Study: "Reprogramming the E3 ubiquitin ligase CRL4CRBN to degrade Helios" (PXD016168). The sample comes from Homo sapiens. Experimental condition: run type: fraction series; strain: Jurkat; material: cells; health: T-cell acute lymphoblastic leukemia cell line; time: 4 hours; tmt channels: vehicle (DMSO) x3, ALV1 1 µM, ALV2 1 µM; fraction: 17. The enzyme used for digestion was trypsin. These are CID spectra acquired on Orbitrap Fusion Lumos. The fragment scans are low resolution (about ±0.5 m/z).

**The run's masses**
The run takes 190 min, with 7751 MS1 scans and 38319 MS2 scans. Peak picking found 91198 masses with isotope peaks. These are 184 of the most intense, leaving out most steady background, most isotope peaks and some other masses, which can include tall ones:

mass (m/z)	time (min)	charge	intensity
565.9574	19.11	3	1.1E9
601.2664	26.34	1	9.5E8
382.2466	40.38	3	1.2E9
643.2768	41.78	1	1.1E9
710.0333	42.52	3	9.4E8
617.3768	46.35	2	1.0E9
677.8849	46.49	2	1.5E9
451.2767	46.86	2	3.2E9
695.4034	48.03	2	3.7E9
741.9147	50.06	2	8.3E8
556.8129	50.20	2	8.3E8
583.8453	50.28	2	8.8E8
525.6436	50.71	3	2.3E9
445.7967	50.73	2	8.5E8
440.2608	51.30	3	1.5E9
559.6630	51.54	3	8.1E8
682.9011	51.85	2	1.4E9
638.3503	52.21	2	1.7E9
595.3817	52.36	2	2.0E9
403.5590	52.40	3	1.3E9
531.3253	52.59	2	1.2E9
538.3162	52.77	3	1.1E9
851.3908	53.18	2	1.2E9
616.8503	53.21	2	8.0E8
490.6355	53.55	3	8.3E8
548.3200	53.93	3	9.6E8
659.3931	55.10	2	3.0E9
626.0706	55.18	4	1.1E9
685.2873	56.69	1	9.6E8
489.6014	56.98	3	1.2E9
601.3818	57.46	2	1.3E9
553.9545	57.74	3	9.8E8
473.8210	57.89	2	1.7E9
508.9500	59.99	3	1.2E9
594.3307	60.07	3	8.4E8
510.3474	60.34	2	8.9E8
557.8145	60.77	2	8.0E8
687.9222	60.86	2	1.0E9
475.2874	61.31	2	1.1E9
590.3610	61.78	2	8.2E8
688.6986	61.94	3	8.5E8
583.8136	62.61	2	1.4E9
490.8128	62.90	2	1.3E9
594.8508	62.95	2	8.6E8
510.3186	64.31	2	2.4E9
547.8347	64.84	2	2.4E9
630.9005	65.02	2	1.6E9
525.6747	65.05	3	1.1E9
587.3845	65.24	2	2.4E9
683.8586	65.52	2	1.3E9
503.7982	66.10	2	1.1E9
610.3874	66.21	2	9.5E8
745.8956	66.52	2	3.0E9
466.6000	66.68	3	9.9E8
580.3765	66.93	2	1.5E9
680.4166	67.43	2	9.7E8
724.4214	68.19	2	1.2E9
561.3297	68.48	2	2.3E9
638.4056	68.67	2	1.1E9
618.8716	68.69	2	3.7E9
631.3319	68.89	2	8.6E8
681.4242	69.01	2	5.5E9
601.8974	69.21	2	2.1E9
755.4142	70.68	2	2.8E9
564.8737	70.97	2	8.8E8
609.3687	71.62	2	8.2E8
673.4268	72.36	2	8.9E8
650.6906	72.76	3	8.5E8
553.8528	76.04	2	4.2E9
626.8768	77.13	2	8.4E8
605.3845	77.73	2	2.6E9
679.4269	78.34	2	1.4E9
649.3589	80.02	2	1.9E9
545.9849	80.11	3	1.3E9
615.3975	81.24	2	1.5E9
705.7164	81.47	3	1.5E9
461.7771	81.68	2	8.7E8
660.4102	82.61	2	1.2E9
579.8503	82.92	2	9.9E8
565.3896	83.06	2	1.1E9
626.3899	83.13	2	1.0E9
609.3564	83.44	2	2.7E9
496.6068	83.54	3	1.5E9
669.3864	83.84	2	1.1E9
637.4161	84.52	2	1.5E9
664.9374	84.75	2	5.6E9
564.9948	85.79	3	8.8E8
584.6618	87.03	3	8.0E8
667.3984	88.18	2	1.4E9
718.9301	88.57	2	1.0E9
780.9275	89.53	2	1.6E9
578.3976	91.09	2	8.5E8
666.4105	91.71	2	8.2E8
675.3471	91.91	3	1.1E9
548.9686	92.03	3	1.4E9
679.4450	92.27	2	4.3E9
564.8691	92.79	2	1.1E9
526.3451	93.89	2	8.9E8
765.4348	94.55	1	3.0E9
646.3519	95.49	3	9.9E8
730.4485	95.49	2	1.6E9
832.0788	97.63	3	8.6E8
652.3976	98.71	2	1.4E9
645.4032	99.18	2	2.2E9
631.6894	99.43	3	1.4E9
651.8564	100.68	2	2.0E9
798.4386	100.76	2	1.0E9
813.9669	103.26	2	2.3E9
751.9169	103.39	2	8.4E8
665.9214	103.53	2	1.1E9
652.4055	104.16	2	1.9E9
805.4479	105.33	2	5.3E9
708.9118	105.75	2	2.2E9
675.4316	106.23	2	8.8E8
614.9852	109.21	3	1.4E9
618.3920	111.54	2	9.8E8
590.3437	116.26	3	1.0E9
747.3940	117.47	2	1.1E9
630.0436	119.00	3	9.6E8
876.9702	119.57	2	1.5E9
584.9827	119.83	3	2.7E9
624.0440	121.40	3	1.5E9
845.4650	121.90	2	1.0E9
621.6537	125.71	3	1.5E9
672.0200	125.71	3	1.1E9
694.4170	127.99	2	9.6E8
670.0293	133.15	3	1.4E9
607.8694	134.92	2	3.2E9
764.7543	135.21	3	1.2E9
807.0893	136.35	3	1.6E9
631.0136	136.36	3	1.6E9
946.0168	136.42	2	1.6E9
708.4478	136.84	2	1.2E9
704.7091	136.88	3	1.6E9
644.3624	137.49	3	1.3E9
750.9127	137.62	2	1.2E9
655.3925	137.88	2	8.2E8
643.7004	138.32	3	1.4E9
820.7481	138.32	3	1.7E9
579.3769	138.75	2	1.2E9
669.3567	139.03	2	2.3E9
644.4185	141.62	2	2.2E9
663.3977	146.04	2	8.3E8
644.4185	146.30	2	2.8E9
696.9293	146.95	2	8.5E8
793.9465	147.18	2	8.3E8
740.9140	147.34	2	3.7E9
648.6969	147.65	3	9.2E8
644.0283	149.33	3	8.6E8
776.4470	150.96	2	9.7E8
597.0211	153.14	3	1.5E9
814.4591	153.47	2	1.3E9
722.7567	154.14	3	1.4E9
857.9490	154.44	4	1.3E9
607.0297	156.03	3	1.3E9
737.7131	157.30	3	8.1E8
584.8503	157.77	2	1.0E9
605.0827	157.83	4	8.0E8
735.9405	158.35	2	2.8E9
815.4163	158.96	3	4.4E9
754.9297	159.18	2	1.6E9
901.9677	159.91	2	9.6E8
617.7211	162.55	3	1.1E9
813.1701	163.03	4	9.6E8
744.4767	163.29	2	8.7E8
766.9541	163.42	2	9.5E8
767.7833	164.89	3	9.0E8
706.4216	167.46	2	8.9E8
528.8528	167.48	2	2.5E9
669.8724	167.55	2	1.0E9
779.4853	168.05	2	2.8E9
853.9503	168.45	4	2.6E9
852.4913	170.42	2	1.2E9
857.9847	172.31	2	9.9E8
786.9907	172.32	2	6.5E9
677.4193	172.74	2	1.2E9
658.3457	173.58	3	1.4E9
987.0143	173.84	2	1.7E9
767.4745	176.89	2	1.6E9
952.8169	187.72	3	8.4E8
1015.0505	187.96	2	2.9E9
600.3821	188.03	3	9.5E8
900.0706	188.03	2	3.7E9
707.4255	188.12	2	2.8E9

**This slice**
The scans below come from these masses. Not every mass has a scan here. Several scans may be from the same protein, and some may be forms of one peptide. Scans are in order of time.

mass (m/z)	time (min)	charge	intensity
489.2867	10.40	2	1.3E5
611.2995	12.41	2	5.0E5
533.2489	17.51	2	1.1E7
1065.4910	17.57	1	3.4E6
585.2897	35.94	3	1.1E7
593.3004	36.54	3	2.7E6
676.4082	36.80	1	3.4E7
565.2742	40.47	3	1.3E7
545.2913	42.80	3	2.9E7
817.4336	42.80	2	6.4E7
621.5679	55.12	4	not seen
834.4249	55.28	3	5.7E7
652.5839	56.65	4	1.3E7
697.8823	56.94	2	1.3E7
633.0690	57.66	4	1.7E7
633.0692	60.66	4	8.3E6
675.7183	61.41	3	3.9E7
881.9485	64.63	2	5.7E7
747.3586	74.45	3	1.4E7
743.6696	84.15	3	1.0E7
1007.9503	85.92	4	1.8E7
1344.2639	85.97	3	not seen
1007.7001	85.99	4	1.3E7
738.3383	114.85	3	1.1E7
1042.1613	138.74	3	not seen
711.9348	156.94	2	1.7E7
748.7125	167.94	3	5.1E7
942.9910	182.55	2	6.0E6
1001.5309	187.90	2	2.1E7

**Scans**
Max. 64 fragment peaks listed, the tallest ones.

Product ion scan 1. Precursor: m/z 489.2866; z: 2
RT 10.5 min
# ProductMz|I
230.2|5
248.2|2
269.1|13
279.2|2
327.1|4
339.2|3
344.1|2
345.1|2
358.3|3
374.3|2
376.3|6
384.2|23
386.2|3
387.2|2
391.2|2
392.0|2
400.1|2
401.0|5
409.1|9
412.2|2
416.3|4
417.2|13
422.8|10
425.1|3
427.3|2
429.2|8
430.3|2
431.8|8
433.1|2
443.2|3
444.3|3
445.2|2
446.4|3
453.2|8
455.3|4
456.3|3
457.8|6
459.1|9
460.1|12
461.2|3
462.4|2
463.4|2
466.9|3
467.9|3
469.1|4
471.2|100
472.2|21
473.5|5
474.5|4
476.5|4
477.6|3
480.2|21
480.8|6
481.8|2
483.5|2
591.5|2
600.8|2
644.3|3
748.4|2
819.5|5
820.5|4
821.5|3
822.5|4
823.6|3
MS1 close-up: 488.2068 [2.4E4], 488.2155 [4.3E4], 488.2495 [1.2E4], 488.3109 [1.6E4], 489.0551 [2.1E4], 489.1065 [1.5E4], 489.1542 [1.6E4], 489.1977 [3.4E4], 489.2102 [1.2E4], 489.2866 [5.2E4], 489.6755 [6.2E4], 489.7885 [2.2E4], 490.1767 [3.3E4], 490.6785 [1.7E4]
Matches: no confident match

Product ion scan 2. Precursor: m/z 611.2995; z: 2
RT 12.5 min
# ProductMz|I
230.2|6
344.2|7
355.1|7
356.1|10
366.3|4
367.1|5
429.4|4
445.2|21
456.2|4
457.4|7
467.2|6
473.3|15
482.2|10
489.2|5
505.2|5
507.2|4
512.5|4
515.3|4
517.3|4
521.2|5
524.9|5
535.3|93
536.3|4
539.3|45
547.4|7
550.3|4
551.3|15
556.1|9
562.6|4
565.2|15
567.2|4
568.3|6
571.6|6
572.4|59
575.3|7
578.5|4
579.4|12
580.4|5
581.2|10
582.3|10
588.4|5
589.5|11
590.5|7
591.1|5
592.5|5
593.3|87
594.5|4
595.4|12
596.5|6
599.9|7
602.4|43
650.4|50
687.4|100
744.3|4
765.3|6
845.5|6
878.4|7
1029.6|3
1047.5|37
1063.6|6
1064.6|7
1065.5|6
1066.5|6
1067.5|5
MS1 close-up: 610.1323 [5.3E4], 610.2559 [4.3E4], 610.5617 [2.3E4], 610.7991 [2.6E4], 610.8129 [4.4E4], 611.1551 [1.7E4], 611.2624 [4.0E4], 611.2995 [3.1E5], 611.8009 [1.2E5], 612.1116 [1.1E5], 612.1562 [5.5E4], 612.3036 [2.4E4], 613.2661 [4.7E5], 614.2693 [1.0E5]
Matches:
1) (tmt)-NIDDGTSDR, 99%
Protein: Large ribosomal subunit protein eL27 (RPL27, P61353)
Ion assignments: {"344.2": "b1", "429.4": "a2", "457.4": "b2", "517.3": "y5-H2O", "535.3": "y5", "536.3": "y5 M+1", "572.4": "b3", "602.4": "prec-H2O^2", "650.4": "y6", "687.4": "b4", "765.3": "y7", "845.5": "b6", "878.4": "y8", "1029.6": "b8-H2O", "1047.5": "b8"}

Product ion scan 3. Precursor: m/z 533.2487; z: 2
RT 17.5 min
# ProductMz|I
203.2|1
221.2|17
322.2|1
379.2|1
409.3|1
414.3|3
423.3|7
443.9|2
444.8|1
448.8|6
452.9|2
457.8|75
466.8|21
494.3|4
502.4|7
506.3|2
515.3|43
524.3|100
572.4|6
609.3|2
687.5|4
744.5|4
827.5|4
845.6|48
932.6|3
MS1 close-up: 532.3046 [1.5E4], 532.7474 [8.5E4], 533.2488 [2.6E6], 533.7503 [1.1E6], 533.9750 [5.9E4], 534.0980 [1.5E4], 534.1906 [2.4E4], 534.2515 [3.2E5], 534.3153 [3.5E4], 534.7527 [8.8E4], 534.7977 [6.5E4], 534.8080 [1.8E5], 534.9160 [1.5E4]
Relative to scan 2, this peptide measures about 156.10 Da lighter. The peaks in common include scan 2's b3, b4 and b6. Shifted by that mass: scan 2's y5 to 379.2 (y4 here), y6 to 494.3 (y5 here), y7 to 609.3 (y6 here).
Matches:
1) (tmt)-NIDDGTSD, 99%
Protein: Large ribosomal subunit protein eL27 (RPL27, P61353)
Ion assignments: {"203.2": "y2-H2O", "221.2": "y2", "322.2": "y3", "379.2": "y4", "494.3": "y5", "524.3": "prec-H2O^2", "572.4": "b3", "609.3": "y6", "687.5": "b4", "744.5": "b5", "827.5": "b6-H2O", "845.6": "b6", "932.6": "b7"}

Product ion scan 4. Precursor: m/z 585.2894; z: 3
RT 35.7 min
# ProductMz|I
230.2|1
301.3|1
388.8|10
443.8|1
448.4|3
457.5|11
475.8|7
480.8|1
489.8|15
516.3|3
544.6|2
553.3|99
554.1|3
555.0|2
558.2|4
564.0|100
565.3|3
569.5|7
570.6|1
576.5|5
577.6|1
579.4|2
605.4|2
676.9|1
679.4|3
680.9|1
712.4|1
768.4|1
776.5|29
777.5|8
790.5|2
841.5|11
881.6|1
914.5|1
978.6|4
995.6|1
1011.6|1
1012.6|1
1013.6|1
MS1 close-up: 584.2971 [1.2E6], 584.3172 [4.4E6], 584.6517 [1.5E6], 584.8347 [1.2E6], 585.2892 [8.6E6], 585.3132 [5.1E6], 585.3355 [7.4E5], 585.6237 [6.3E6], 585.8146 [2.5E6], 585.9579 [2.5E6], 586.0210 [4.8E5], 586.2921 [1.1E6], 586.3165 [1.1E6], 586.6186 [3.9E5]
Matches:
1) (tmt)-M(ox)TFSEHPYNNLR, 99%
Protein: Cyclin-dependent kinase 11B (CDK11B, P21127) (or a close relative)
Ion assignments: {"388.8": "y6^2", "448.4": "y7-H2O^2", "457.5": "y7^2", "489.8": "b6^2", "516.3": "y4", "565.3": "y9^2", "679.4": "y5", "776.5": "y6", "777.5": "y6 M+1", "841.5": "b5", "978.6": "b6"}

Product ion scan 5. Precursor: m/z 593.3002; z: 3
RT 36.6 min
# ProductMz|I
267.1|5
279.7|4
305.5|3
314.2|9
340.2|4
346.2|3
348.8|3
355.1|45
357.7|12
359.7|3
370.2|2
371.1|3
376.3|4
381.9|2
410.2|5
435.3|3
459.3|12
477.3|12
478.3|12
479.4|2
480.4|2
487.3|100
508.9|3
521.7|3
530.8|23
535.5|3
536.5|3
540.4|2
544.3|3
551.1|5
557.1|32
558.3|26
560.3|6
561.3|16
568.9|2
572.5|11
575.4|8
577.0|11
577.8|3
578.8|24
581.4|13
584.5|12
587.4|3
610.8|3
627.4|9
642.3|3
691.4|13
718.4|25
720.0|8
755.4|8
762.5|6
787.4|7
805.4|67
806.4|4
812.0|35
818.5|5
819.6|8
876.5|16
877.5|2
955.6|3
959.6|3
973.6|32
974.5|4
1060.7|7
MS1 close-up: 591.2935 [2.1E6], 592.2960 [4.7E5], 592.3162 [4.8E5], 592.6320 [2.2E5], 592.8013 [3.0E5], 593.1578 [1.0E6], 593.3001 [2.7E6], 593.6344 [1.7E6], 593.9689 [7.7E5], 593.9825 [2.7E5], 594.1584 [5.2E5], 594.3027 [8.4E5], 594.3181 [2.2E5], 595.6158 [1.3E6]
Matches:
1) (tmt)-DNVC(cam)SPGGATIHALH, 99%
Protein: Pyrroline-5-carboxylate reductase 2 (PYCR2, Q96C36)
Ion assignments: {"340.2": "y3", "346.2": "y6^2", "381.9": "y7^2", "410.2": "y8^2", "459.3": "b2", "477.3": "y4", "480.4": "b7^2", "487.3": "y10^2", "508.9": "b8^2", "530.8": "y11^2", "540.4": "b3-H2O", "544.3": "b9^2", "610.8": "y12^2", "691.4": "y6", "718.4": "b4", "720.0": "b12^2", "755.4": "b13^2", "762.5": "y7", "787.4": "b5-H2O", "805.4": "b5", "806.4": "b5 M+1", "812.0": "b14^2", "819.6": "y8", "876.5": "y9", "877.5": "y9 M+1", "955.6": "y10-H2O", "959.6": "b7", "973.6": "y10", "974.5": "y10 M+1", "1060.7": "y11"}

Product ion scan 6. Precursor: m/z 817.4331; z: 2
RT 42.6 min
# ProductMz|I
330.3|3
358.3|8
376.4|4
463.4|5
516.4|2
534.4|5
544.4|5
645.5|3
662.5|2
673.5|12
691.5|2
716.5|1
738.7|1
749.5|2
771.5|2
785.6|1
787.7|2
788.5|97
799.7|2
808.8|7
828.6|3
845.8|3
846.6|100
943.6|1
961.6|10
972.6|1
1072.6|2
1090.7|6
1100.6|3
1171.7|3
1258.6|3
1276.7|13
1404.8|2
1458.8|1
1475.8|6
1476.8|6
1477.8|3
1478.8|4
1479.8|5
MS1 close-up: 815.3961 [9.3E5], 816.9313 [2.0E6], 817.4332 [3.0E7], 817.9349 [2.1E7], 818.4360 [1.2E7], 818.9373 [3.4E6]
Matches:
1) (tmt)-QWEDPSQASK(tmt), 99%
Protein: T-cell surface glycoprotein CD5 (CD5, P06127)
Ion assignments: {"330.3": "a1", "376.4": "y1", "463.4": "y2", "534.4": "y3", "544.4": "b2", "662.5": "y4", "673.5": "b3", "749.5": "y5", "771.5": "b4-NH3", "788.5": "b4", "828.6": "y6-H2O", "846.6": "y6", "943.6": "y7-H2O", "961.6": "y7", "972.6": "b6", "1090.7": "y8", "1100.6": "b7", "1171.7": "b8", "1258.6": "b9", "1276.7": "y9"}

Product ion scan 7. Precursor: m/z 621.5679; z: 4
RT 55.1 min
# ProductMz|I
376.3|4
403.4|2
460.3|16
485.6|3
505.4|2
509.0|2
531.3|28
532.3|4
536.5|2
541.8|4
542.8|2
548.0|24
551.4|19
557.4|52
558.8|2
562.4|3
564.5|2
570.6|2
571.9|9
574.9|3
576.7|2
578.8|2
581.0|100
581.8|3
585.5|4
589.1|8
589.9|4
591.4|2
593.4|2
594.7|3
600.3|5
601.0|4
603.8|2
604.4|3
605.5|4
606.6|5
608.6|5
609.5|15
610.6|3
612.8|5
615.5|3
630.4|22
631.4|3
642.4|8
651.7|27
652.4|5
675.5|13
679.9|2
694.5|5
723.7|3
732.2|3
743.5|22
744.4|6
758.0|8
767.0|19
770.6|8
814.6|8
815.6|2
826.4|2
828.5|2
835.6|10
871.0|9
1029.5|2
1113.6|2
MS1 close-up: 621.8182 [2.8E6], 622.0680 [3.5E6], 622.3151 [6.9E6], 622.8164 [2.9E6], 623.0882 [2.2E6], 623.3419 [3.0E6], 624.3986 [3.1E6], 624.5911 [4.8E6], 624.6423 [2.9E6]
Matches:
1) (tmt)-NIDDGTSD(-h2o)RPYSHALVAGIDR, 40%
2) (tmt)-NIDDGTS(-h2o)DRPYSHALVAGIDR, 20%
3) (tmt)-NIDDGT(-h2o)SDRPYSHALVAGIDR, 15%
4) (tmt)-NIDDGTSDRPYS(-h2o)HALVAGIDR, 5%
5) another sequence or form, 20%
The doubt is over which residue is modified.
Protein: Large ribosomal subunit protein eL27 (RPL27, P61353), if the peptide is right
Ion assignments for the leading candidate: {"460.3": "y4", "531.3": "y5", "532.3": "y5 M+1", "557.4": "b13^3", "581.0": "y16^3 or b14^3", "630.4": "y6", "631.4": "y6 M+1", "651.7": "b16^3", "675.5": "b17^3", "743.5": "y7", "767.0": "b12^2", "814.6": "y8", "815.6": "y8 M+1", "828.5": "b6-NH3", "835.6": "b13^2", "1029.5": "b8"}

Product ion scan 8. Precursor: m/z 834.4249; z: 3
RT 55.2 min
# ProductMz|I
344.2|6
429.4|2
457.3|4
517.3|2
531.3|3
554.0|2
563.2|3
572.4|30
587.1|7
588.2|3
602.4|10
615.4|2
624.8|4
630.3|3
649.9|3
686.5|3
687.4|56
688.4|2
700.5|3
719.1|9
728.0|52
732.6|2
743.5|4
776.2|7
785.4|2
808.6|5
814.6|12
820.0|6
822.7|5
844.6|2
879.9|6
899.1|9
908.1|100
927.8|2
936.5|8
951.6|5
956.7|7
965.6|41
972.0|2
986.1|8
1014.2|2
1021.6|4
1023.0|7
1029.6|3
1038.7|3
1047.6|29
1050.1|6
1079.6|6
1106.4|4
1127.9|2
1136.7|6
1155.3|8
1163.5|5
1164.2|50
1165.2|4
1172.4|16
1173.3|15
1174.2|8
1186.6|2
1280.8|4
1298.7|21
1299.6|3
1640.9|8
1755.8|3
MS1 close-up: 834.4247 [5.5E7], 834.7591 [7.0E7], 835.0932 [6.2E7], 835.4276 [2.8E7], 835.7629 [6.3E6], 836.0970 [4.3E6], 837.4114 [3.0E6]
Against scan 2, the neutral mass is about 1279.67 Da heavier. Recurring here: scan 2's b1, b2, b3, b4 and b8.
Matches:
1) (tmt)-NIDDGTSDRPYSHALVAGIDR, 99%
Protein: Large ribosomal subunit protein eL27 (RPL27, P61353)
Ion assignments: {"344.2": "b1", "429.4": "a2", "457.3": "b2", "531.3": "y5", "572.4": "b3", "602.4": "b9^2", "630.3": "y6", "649.9": "y12^2", "687.4": "b4", "688.4": "b4 M+1", "719.1": "y13-H2O^2", "728.0": "y13^2", "743.5": "y7", "776.2": "b12^2", "785.4": "y14^2", "814.6": "y8", "820.0": "y15-H2O^2", "844.6": "b13^2", "899.1": "y17-H2O^2", "908.1": "y17^2", "936.5": "b15^2", "951.6": "y9", "956.7": "y18-H2O^2", "965.6": "y18^2", "986.1": "b16^2", "1023.0": "y19^2", "1029.6": "b8-H2O", "1038.7": "y10", "1047.6": "b8", "1050.1": "b18^2", "1079.6": "y20^2", "1155.3": "b20-H2O^2", "1164.2": "b20^2", "1280.8": "y12-H2O", "1298.7": "y12", "1299.6": "y12 M+1"}

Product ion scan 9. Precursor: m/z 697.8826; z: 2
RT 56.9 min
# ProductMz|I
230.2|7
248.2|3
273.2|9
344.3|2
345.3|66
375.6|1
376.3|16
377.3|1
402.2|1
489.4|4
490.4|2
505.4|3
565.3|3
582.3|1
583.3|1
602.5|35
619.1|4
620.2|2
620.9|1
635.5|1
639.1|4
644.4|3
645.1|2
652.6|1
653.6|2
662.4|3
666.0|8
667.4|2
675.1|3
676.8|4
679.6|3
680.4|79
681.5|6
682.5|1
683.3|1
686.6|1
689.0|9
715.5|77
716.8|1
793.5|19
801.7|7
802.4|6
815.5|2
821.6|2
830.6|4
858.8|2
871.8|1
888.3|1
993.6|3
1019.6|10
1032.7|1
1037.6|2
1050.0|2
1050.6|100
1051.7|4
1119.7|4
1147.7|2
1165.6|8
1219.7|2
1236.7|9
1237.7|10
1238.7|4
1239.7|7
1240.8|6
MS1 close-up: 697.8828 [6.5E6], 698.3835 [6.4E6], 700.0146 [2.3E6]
Matches:
1) (tmt)-N(deam)GYDLPEK(tmt), 99%
Protein: RalBP1-associated Eps domain-containing protein 1 (REPS1, Q96D71)
Ion assignments: {"345.3": "b1", "376.3": "y1", "377.3": "y1 M+1", "505.4": "y2", "565.3": "b3", "602.5": "y3", "662.4": "b4-H2O", "680.4": "b4", "681.5": "b4 M+1", "689.0": "prec-H2O^2", "715.5": "y4", "793.5": "b5", "830.6": "y5", "993.6": "y6", "1019.6": "b7", "1050.6": "y7", "1051.7": "y7 M+1"}

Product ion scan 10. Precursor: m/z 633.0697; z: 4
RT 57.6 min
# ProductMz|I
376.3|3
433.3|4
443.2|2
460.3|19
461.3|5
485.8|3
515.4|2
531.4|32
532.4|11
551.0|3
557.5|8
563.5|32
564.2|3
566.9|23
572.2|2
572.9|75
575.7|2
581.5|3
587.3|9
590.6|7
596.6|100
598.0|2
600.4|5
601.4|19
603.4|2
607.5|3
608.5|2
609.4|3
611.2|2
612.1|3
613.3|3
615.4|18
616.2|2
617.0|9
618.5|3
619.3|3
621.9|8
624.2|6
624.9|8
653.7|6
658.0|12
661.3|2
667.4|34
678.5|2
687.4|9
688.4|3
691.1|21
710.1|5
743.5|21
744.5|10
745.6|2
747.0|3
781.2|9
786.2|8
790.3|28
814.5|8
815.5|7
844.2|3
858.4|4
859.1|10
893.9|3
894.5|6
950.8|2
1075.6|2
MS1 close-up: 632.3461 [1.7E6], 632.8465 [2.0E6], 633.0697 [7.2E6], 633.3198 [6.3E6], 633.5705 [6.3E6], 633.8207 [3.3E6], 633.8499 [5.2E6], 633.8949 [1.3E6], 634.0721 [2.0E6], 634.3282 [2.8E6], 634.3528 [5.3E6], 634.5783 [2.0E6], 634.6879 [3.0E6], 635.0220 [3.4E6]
Against scan 8, this peptide measures about 28.00 Da heavier. Recurring here: scan 8's b4, y5, y7 and y8. Moved by the same mass, divided by the ion's charge: scan 8's b8 to 1075.6, b12^2 to 790.3, b13^2 to 858.4.
Matches:
1) (tmt)-NIDDGTS(fo)DRPYSHALVAGIDR, 50%
2) (tmt)-NIDDGT(fo)SDRPYSHALVAGIDR, 30%
3) another sequence or form, 20%
The doubt is over which residue is modified.
Protein: Large ribosomal subunit protein eL27 (RPL27, P61353), if the peptide is right
Ion assignments for the leading candidate: {"460.3": "y4", "461.3": "y4 M+1", "531.4": "y5", "532.4": "y5 M+1", "572.9": "b13^3", "596.6": "b14^3", "601.4": "y11^2", "615.4": "y17^3", "667.4": "b16^3", "687.4": "b4", "688.4": "b4 M+1", "743.5": "y7", "790.3": "b12^2", "814.5": "y8", "858.4": "b13^2", "1075.6": "b8"}

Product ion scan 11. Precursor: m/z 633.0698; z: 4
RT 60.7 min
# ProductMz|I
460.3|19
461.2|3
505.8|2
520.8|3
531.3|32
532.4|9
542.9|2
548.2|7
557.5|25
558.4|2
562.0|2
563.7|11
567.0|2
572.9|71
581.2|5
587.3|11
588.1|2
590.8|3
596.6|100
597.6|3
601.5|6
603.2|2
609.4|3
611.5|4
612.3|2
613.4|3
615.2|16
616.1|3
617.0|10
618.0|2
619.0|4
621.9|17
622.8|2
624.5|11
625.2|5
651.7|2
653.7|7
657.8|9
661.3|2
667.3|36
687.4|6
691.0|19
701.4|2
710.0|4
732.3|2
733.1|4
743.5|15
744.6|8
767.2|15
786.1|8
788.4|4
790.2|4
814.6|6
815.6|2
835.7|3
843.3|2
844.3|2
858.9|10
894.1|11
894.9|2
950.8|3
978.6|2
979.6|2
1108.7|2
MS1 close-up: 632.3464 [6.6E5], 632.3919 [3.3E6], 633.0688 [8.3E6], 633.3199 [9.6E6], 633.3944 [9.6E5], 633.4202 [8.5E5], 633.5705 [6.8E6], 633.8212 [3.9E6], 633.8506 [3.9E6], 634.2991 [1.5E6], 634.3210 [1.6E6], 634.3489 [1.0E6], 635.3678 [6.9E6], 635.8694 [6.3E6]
Matches:
1) (tmt)-NIDDGTSDRPYS(fo)HALVAGIDR, 40%
2) (tmt)-NIDDGTS(fo)DRPYSHALVAGIDR, 30%
3) (tmt)-NIDDGT(fo)SDRPYSHALVAGIDR, 15%
4) another sequence or form, 15%
The doubt is over which residue is modified.
Protein: Large ribosomal subunit protein eL27 (RPL27, P61353)
Ion assignments for the leading candidate: {"460.3": "y4", "461.2": "y4 M+1", "531.3": "y5", "532.4": "y5 M+1", "572.9": "b13^3", "596.6": "b14^3", "615.2": "y11^2 or y17^3", "667.3": "b16^3", "687.4": "b4", "743.5": "y7", "744.6": "y7 M+1", "786.1": "b20^3", "814.6": "y8", "815.6": "y8 M+1", "858.9": "b13^2", "894.1": "b14^2", "979.6": "y18^2"}

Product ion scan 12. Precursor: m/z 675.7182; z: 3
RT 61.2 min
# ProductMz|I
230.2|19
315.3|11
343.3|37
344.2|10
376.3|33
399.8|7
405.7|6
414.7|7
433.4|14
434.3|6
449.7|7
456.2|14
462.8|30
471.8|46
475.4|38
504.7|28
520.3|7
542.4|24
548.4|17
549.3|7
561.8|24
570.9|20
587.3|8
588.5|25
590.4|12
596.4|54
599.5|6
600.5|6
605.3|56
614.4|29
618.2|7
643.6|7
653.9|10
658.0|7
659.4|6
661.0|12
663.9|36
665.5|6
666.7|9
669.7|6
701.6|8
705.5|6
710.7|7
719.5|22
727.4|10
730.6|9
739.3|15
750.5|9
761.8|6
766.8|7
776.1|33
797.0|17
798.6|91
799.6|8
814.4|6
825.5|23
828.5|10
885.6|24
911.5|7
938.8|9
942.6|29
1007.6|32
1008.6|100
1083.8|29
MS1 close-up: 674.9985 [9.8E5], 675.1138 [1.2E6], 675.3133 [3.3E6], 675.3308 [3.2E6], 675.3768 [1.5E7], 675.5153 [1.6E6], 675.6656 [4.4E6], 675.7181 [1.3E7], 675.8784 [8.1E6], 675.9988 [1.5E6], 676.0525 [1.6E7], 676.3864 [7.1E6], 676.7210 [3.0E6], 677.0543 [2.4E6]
Matches:
1) (tmt)-TGSDHTNPTSPLLVK(tmt), 99%
Protein: RalBP1-associated Eps domain-containing protein 1 (REPS1, Q96D71)
Ion assignments: {"376.3": "y1", "399.8": "y5^2", "414.7": "b6^2", "462.8": "b7-H2O^2", "471.8": "b7^2", "475.4": "y2", "520.3": "b8^2", "542.4": "y8^2", "561.8": "b9-H2O^2", "570.9": "b9^2", "588.5": "y3", "590.4": "b4", "599.5": "y9^2", "605.3": "b10-H2O^2", "614.4": "b10^2", "653.9": "b11-H2O^2", "669.7": "prec-H2O^3", "701.6": "y4", "719.5": "b12^2", "727.4": "b5", "776.1": "y12^2 or b13^2", "798.6": "y5", "799.6": "y5 M+1", "825.5": "b14^2", "828.5": "b6", "885.6": "y6", "942.6": "b7", "1083.8": "y8"}

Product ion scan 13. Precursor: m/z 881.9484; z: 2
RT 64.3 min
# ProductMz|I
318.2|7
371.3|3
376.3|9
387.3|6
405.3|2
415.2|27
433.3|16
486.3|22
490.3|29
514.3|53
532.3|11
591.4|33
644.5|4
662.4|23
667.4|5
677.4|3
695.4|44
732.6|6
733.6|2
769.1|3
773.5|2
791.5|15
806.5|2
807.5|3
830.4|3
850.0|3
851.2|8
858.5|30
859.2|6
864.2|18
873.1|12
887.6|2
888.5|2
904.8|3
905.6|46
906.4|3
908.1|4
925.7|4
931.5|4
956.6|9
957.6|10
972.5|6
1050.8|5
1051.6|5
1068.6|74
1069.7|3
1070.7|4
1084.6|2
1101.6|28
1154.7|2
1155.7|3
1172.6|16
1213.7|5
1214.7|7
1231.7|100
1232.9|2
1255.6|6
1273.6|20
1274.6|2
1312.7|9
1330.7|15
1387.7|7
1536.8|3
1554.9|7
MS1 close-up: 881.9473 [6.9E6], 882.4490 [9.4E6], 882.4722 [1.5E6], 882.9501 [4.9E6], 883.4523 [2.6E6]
Matches: unassigned

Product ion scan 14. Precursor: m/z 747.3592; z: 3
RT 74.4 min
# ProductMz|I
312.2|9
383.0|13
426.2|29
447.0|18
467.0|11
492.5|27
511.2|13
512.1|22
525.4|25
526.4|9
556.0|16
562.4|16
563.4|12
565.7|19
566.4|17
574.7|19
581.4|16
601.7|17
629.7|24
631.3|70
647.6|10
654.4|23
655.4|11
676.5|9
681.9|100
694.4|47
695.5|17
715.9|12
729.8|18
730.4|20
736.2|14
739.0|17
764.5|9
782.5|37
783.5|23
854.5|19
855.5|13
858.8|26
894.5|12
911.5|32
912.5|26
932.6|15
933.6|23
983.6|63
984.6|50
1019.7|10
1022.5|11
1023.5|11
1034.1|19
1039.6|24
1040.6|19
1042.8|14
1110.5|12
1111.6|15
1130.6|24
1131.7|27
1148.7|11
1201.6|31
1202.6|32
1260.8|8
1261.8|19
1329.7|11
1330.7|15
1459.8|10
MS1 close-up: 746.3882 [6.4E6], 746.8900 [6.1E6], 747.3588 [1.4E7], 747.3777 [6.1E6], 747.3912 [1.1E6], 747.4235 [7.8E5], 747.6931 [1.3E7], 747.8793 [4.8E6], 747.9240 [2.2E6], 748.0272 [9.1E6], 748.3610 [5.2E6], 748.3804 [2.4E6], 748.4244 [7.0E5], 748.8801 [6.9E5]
Matches:
1) (tmt)-SYTLC(cam)EFAQEQEVNHR, 99%
Protein: Cysteine/serine-rich nuclear protein 2 (CSRNP2, Q9H175)
Ion assignments: {"312.2": "y2", "426.2": "y3", "525.4": "y4", "526.4": "y4 M+1", "556.0": "y9^2", "581.4": "b3", "601.7": "b8^2", "629.7": "y10^2", "654.4": "y5", "655.4": "y5 M+1", "676.5": "b4-H2O", "694.4": "b4", "695.5": "b4 M+1", "729.8": "b10^2", "782.5": "y6", "783.5": "y6 M+1", "854.5": "b5", "855.5": "b5 M+1", "894.5": "y7-NH3", "911.5": "y7", "983.6": "b6", "984.6": "b6 M+1", "1022.5": "y8-NH3", "1039.6": "y8", "1040.6": "y8 M+1", "1110.5": "y9", "1130.6": "b7", "1201.6": "b8", "1329.7": "b9"}

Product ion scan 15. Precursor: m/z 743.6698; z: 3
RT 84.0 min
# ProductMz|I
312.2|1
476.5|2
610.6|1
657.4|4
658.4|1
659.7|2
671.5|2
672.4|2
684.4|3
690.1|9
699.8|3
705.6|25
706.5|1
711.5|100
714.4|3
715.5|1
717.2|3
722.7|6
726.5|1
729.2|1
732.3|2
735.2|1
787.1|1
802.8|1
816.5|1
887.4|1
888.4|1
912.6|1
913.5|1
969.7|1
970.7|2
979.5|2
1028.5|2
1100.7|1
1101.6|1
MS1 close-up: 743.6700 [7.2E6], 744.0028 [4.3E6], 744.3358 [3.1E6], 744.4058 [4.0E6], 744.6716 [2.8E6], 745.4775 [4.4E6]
Matches:
1) (tmt)-QWIGPTGMNQNM(ox)S(ph)FHR, 60%
2) (tmt)-QWIGPTGM(ox)NQNMS(ph)FHR, 5%
3) another sequence or form, 35%
The doubt is over which residue is modified.
Protein: T-cell surface glycoprotein CD5 (CD5, P06127), if the peptide is right
Ion assignments for the leading candidate: {"657.4": "b3", "658.4": "b3 M+1", "711.5": "prec-H3PO4^3", "714.4": "b4", "715.5": "b4 M+1", "1100.7": "b8"}

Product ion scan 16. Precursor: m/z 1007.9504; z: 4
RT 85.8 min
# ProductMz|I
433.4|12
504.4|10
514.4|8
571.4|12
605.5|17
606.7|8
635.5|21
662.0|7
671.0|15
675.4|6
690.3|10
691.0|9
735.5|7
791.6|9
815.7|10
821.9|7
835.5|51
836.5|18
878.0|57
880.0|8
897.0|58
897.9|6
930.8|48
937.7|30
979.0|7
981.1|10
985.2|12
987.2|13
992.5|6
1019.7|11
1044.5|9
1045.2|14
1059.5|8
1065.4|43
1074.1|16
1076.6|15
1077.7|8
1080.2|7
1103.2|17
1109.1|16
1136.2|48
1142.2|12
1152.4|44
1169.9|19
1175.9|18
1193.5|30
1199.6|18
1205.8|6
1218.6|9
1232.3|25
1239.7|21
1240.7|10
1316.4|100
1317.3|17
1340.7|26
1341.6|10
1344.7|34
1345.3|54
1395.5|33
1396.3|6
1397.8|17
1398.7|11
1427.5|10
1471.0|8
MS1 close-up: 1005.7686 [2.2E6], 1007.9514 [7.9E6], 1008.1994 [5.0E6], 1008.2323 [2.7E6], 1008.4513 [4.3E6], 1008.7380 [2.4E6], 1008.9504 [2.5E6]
Matches:
1) (tmt)-AIC(cam)TC(cam)PSGYTGPAC(cam)SQDVDEC(cam)SLGANPC(cam)EHAGK(tmt) via the M+1 peak, 85%
2) another sequence or form, 15%
Protein: Neurogenic locus notch homolog protein 1 (NOTCH1, P46531)
Ion assignments: {"433.4": "y2", "504.4": "y3", "514.4": "y7^2", "571.4": "y8^2", "635.5": "y10^2", "671.0": "b10^2", "675.4": "b4", "735.5": "y12^2", "815.7": "y13^2", "821.9": "y20^3", "835.5": "b5", "836.5": "b5 M+1", "878.0": "y22^3", "880.0": "y14^2", "897.0": "y23^3", "930.8": "y24^3", "937.7": "y15^2", "985.2": "y25^3", "987.2": "y16^2", "1019.7": "b7 or b17-H2O^2", "1044.5": "y17^2", "1065.4": "y28^3", "1076.6": "b8", "1077.7": "b8 M+1", "1152.4": "y19^2 or y30^3", "1205.8": "y31^3", "1232.3": "y20^2", "1239.7": "b9", "1240.7": "b9 M+1", "1316.4": "y22^2", "1340.7": "b10", "1341.6": "b10 M+1", "1344.7": "y23^2", "1395.5": "y24^2", "1397.8": "b11", "1398.7": "b11 M+1"}

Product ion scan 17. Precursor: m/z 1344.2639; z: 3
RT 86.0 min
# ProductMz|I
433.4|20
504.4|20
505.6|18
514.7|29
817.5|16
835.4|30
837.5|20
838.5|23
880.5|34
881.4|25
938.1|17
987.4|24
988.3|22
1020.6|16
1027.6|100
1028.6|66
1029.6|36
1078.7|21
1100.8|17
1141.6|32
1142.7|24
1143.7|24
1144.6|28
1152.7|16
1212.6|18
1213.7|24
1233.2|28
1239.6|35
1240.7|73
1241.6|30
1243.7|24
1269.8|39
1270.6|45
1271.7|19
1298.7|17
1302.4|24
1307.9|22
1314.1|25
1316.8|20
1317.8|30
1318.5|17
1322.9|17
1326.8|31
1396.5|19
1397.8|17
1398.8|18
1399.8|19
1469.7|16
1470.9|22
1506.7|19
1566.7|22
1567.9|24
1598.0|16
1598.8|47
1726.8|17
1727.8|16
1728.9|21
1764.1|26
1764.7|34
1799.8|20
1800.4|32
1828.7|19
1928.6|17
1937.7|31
Matches:
1) (tmt)-AIC(cam)TC(cam)PSGYTGPAC(cam)SQDVDEC(cam)SLGAN(deam)PC(cam)EHAGK(tmt) via the M+2 peak, 90%
Protein: Neurogenic locus notch homolog protein 1 (NOTCH1, P46531)
Ion assignments: {"433.4": "y2", "504.4": "y3", "835.4": "b5", "880.5": "y14^2", "938.1": "y15^2", "987.4": "y16^2", "1027.6": "y7", "1152.7": "y19^2", "1213.7": "y9", "1239.6": "b9", "1243.7": "y32^3", "1270.6": "y10", "1271.7": "y10 M+1", "1316.8": "y22^2", "1399.8": "b24-H2O^2", "1470.9": "y12", "1598.0": "y28^2"}

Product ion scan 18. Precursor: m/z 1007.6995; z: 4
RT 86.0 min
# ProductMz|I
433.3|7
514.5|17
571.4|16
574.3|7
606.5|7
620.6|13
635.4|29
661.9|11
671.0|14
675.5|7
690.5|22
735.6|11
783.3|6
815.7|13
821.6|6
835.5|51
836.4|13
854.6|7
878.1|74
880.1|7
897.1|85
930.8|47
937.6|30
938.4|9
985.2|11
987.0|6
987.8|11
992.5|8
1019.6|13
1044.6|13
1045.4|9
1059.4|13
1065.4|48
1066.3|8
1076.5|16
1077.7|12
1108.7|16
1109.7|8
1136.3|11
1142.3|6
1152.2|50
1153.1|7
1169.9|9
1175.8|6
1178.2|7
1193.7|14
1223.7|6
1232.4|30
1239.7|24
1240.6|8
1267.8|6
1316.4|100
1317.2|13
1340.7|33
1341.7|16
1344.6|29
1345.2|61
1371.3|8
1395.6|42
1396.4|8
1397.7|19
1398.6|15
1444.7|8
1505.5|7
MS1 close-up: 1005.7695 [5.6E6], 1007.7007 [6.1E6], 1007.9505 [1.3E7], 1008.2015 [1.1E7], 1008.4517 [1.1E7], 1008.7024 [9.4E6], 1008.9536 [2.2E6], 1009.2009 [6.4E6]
Matches:
1) (tmt)-AIC(cam)TC(cam)PSGYTGPAC(cam)SQDVDEC(cam)SLGANPC(cam)EHAGK(tmt), 99%
Protein: Neurogenic locus notch homolog protein 1 (NOTCH1, P46531)
Ion assignments: {"433.3": "y2", "514.5": "y7^2", "571.4": "y8^2", "574.3": "b3", "620.6": "b9^2", "635.4": "y10^2", "671.0": "b10^2", "675.5": "b4", "735.6": "y12^2", "815.7": "y13^2", "835.5": "b5", "836.4": "b5 M+1", "878.1": "y22^3", "880.1": "y14^2", "897.1": "y23^3", "930.8": "y24^3", "937.6": "y15^2", "985.2": "y25^3", "987.0": "y16^2", "1019.6": "b7", "1044.6": "y17^2", "1065.4": "y28^3", "1076.5": "b8", "1077.7": "b8 M+1", "1108.7": "y18^2", "1152.2": "y19^2", "1232.4": "y20^2", "1239.7": "b9", "1240.6": "b9 M+1", "1267.8": "y21^2", "1316.4": "y22^2", "1340.7": "b10", "1341.7": "b10 M+1", "1344.6": "y23^2", "1371.3": "b23-H2O^2", "1395.6": "y24^2", "1397.7": "b11", "1398.6": "b11 M+1", "1505.5": "y26^2"}

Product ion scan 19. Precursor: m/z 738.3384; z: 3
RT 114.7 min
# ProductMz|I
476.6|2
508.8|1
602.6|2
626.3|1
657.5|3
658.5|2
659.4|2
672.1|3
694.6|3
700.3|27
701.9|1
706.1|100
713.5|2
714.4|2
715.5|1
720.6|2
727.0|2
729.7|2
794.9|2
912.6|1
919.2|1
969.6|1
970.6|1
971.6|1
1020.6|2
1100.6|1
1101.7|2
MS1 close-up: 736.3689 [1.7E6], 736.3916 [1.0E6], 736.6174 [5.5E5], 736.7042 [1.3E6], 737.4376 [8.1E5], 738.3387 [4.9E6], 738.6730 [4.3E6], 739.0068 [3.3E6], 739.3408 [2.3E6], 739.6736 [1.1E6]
Matches:
1) (tmt)-QWIGPTGMNQNMS(ph)FHR, 95%
Protein: T-cell surface glycoprotein CD5 (CD5, P06127)
Ion assignments: {"602.6": "y10-H3PO4^2", "657.5": "b3", "658.5": "b3 M+1", "672.1": "b10^2", "706.1": "prec-H3PO4^3", "714.4": "b4", "715.5": "b4 M+1", "1100.6": "b8"}

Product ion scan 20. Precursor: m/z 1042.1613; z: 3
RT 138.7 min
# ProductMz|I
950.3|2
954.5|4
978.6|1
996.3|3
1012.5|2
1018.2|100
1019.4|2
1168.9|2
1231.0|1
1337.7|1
Matches: unidentified

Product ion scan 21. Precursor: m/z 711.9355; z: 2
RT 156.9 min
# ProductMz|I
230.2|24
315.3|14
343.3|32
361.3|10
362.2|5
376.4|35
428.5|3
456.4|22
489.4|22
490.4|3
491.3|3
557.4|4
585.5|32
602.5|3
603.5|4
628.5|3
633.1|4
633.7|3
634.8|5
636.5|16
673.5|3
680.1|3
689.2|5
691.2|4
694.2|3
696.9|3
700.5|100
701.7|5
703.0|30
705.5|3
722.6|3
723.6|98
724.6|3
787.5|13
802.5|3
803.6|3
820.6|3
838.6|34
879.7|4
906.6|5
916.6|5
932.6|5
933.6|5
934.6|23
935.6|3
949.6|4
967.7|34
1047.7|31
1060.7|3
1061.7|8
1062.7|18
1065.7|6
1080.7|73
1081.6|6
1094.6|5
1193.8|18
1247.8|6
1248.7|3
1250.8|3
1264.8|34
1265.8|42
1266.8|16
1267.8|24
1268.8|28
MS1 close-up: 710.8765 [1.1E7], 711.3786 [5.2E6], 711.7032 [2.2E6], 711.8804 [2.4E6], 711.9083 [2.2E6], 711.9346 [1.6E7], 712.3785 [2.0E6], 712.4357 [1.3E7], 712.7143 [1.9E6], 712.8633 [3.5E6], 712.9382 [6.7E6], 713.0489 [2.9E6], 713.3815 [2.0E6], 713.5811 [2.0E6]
Matches:
1) (tmt)-ILEDSFLK(tmt), 99%
Protein: Zinc fingers and homeoboxes protein 2 (ZHX2, Q9Y6X8)
Ion assignments: {"315.3": "a1", "343.3": "b1", "376.4": "y1", "428.5": "a2", "456.4": "b2", "489.4": "y2", "490.4": "y2 M+1", "557.4": "a3", "585.5": "b3", "636.5": "y3", "700.5": "b4", "703.0": "prec-H2O^2", "705.5": "y4-H2O", "723.6": "y4", "724.6": "y4 M+1", "787.5": "b5", "820.6": "y5-H2O", "838.6": "y5", "906.6": "a6", "916.6": "b6-H2O", "934.6": "b6", "935.6": "b6 M+1", "949.6": "y6-H2O", "967.7": "y6", "1047.7": "b7", "1062.7": "y7-H2O", "1080.7": "y7", "1081.6": "y7 M+1"}

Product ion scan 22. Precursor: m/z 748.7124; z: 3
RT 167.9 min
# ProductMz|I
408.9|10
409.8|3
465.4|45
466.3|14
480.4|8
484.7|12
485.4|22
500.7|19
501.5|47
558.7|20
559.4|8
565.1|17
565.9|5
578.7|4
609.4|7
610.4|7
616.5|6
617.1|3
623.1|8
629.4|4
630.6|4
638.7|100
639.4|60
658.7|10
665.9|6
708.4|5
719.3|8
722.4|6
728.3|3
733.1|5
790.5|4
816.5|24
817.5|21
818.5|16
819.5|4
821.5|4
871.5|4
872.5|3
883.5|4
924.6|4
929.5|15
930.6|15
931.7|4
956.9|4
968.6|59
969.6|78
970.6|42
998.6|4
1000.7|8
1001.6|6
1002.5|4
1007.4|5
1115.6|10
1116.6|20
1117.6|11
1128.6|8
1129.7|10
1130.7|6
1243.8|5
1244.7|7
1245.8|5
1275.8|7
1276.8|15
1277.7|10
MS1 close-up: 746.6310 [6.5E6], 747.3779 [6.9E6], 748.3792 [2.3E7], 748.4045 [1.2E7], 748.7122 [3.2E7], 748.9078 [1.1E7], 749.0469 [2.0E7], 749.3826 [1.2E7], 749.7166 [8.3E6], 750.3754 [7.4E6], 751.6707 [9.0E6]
Matches: none found

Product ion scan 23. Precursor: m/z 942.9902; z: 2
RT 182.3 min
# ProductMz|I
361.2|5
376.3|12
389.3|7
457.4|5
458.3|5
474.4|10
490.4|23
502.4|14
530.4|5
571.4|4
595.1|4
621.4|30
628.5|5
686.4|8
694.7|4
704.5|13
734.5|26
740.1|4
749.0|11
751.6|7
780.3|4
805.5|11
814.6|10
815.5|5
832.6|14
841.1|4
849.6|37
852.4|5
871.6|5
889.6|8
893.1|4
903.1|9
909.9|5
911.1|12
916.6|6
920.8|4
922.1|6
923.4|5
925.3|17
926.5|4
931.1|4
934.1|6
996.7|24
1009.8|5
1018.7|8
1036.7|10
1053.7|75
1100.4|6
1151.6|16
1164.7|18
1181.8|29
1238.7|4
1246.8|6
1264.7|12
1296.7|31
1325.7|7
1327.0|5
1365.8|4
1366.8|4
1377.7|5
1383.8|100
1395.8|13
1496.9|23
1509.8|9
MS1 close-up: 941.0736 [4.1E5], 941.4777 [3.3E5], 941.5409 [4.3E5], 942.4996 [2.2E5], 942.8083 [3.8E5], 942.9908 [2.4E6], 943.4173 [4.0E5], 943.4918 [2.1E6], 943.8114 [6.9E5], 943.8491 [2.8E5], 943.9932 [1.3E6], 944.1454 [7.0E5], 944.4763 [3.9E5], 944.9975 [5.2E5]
Matches:
1) FGALLSDQGFDLMNK(tmt), 99%
Protein: Cyclin-dependent kinase 11B (CDK11B, P21127) (or a close relative)
Ion assignments: {"361.2": "a4", "376.3": "y1", "389.3": "b4", "474.4": "a5", "490.4": "y2", "502.4": "b5", "571.4": "b6-H2O", "621.4": "y3", "686.4": "b7-H2O", "704.5": "b7", "734.5": "y4", "749.0": "y11^2", "805.5": "y12^2", "814.6": "b8-H2O", "832.6": "b8", "841.1": "y13^2", "849.6": "y5", "871.6": "b9-H2O", "889.6": "b9", "934.1": "prec-H2O^2", "996.7": "y6", "1018.7": "b10-H2O", "1036.7": "b10", "1053.7": "y7", "1151.6": "b11", "1164.7": "y8-NH3", "1181.8": "y8", "1246.8": "b12-H2O", "1264.7": "b12", "1296.7": "y9", "1365.8": "y10-H2O", "1377.7": "b13-H2O", "1383.8": "y10", "1395.8": "b13", "1496.9": "y11", "1509.8": "b14"}

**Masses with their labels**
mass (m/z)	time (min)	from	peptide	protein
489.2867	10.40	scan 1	no label	-
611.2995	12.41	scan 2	(tmt)-NIDDGTSDR	RPL27
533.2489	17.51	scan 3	(tmt)-NIDDGTSD	RPL27
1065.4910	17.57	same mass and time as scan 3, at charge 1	(tmt)-NIDDGTSD	RPL27
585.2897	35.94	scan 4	(tmt)-M(ox)TFSEHPYNNLR	CDK11B (or a close relative)
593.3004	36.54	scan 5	(tmt)-DNVC(cam)SPGGATIHALH	PYCR2
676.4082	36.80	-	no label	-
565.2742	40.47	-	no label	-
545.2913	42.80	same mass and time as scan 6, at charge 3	(tmt)-QWEDPSQASK(tmt)	CD5
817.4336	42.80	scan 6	(tmt)-QWEDPSQASK(tmt)	CD5
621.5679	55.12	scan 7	(tmt)-NIDDGTSD(-h2o)RPYSHALVAGIDR (only a guess)	RPL27, if the peptide is right
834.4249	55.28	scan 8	(tmt)-NIDDGTSDRPYSHALVAGIDR	RPL27
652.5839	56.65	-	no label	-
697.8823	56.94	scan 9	(tmt)-N(deam)GYDLPEK(tmt)	REPS1
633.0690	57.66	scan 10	(tmt)-NIDDGTS(fo)DRPYSHALVAGIDR (uncertain)	RPL27, if the peptide is right
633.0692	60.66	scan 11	(tmt)-NIDDGTSDRPYS(fo)HALVAGIDR (site uncertain)	RPL27
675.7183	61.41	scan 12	(tmt)-TGSDHTNPTSPLLVK(tmt)	REPS1
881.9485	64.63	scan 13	no label	-
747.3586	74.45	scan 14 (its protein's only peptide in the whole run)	(tmt)-SYTLC(cam)EFAQEQEVNHR	CSRNP2 (rests on one peptide)
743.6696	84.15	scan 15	(tmt)-QWIGPTGMNQNM(ox)S(ph)FHR (uncertain)	CD5, if the peptide is right
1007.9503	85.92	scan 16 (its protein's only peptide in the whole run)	(tmt)-AIC(cam)TC(cam)PSGYTGPAC(cam)SQDVDEC(cam)SLGANPC(cam)EHAGK(tmt) via the M+1 peak	NOTCH1 (rests on one peptide)
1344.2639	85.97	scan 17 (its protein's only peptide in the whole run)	(tmt)-AIC(cam)TC(cam)PSGYTGPAC(cam)SQDVDEC(cam)SLGAN(deam)PC(cam)EHAGK(tmt) via the M+2 peak	NOTCH1 (rests on one peptide)
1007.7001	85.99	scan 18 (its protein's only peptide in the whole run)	(tmt)-AIC(cam)TC(cam)PSGYTGPAC(cam)SQDVDEC(cam)SLGANPC(cam)EHAGK(tmt)	NOTCH1 (rests on one peptide)
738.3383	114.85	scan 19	(tmt)-QWIGPTGMNQNMS(ph)FHR	CD5
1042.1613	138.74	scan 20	no label	-
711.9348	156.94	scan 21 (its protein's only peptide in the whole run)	(tmt)-ILEDSFLK(tmt)	ZHX2 (rests on one peptide)
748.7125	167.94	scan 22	no label	-
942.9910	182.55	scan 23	FGALLSDQGFDLMNK(tmt)	CDK11B (or a close relative)
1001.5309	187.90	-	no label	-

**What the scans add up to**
- Scans 2, 3, 8 and 11: 3 peptides of Large ribosomal subunit protein eL27 (RPL27, P61353). These scans cover residues 28-48 of its 136 residues. Scans 7 and 10 may belong here too.
- Scans 4 and 23: 2 peptides of Cyclin-dependent kinase 11B (CDK11B, P21127). These scans cover residues 674-685 and 688-702 of its 795 residues. Each could also come from a close relative.
- Scans 6 and 19: 2 peptides of T-cell surface glycoprotein CD5 (CD5, P06127). These scans cover residues 70-79 and 416-431 of its 495 residues. Scan 15 may belong here too.
- Scans 9 and 12: 2 peptides of RalBP1-associated Eps domain-containing protein 1 (REPS1, Q96D71). These scans cover residues 355-362 and 473-487 of its 796 residues.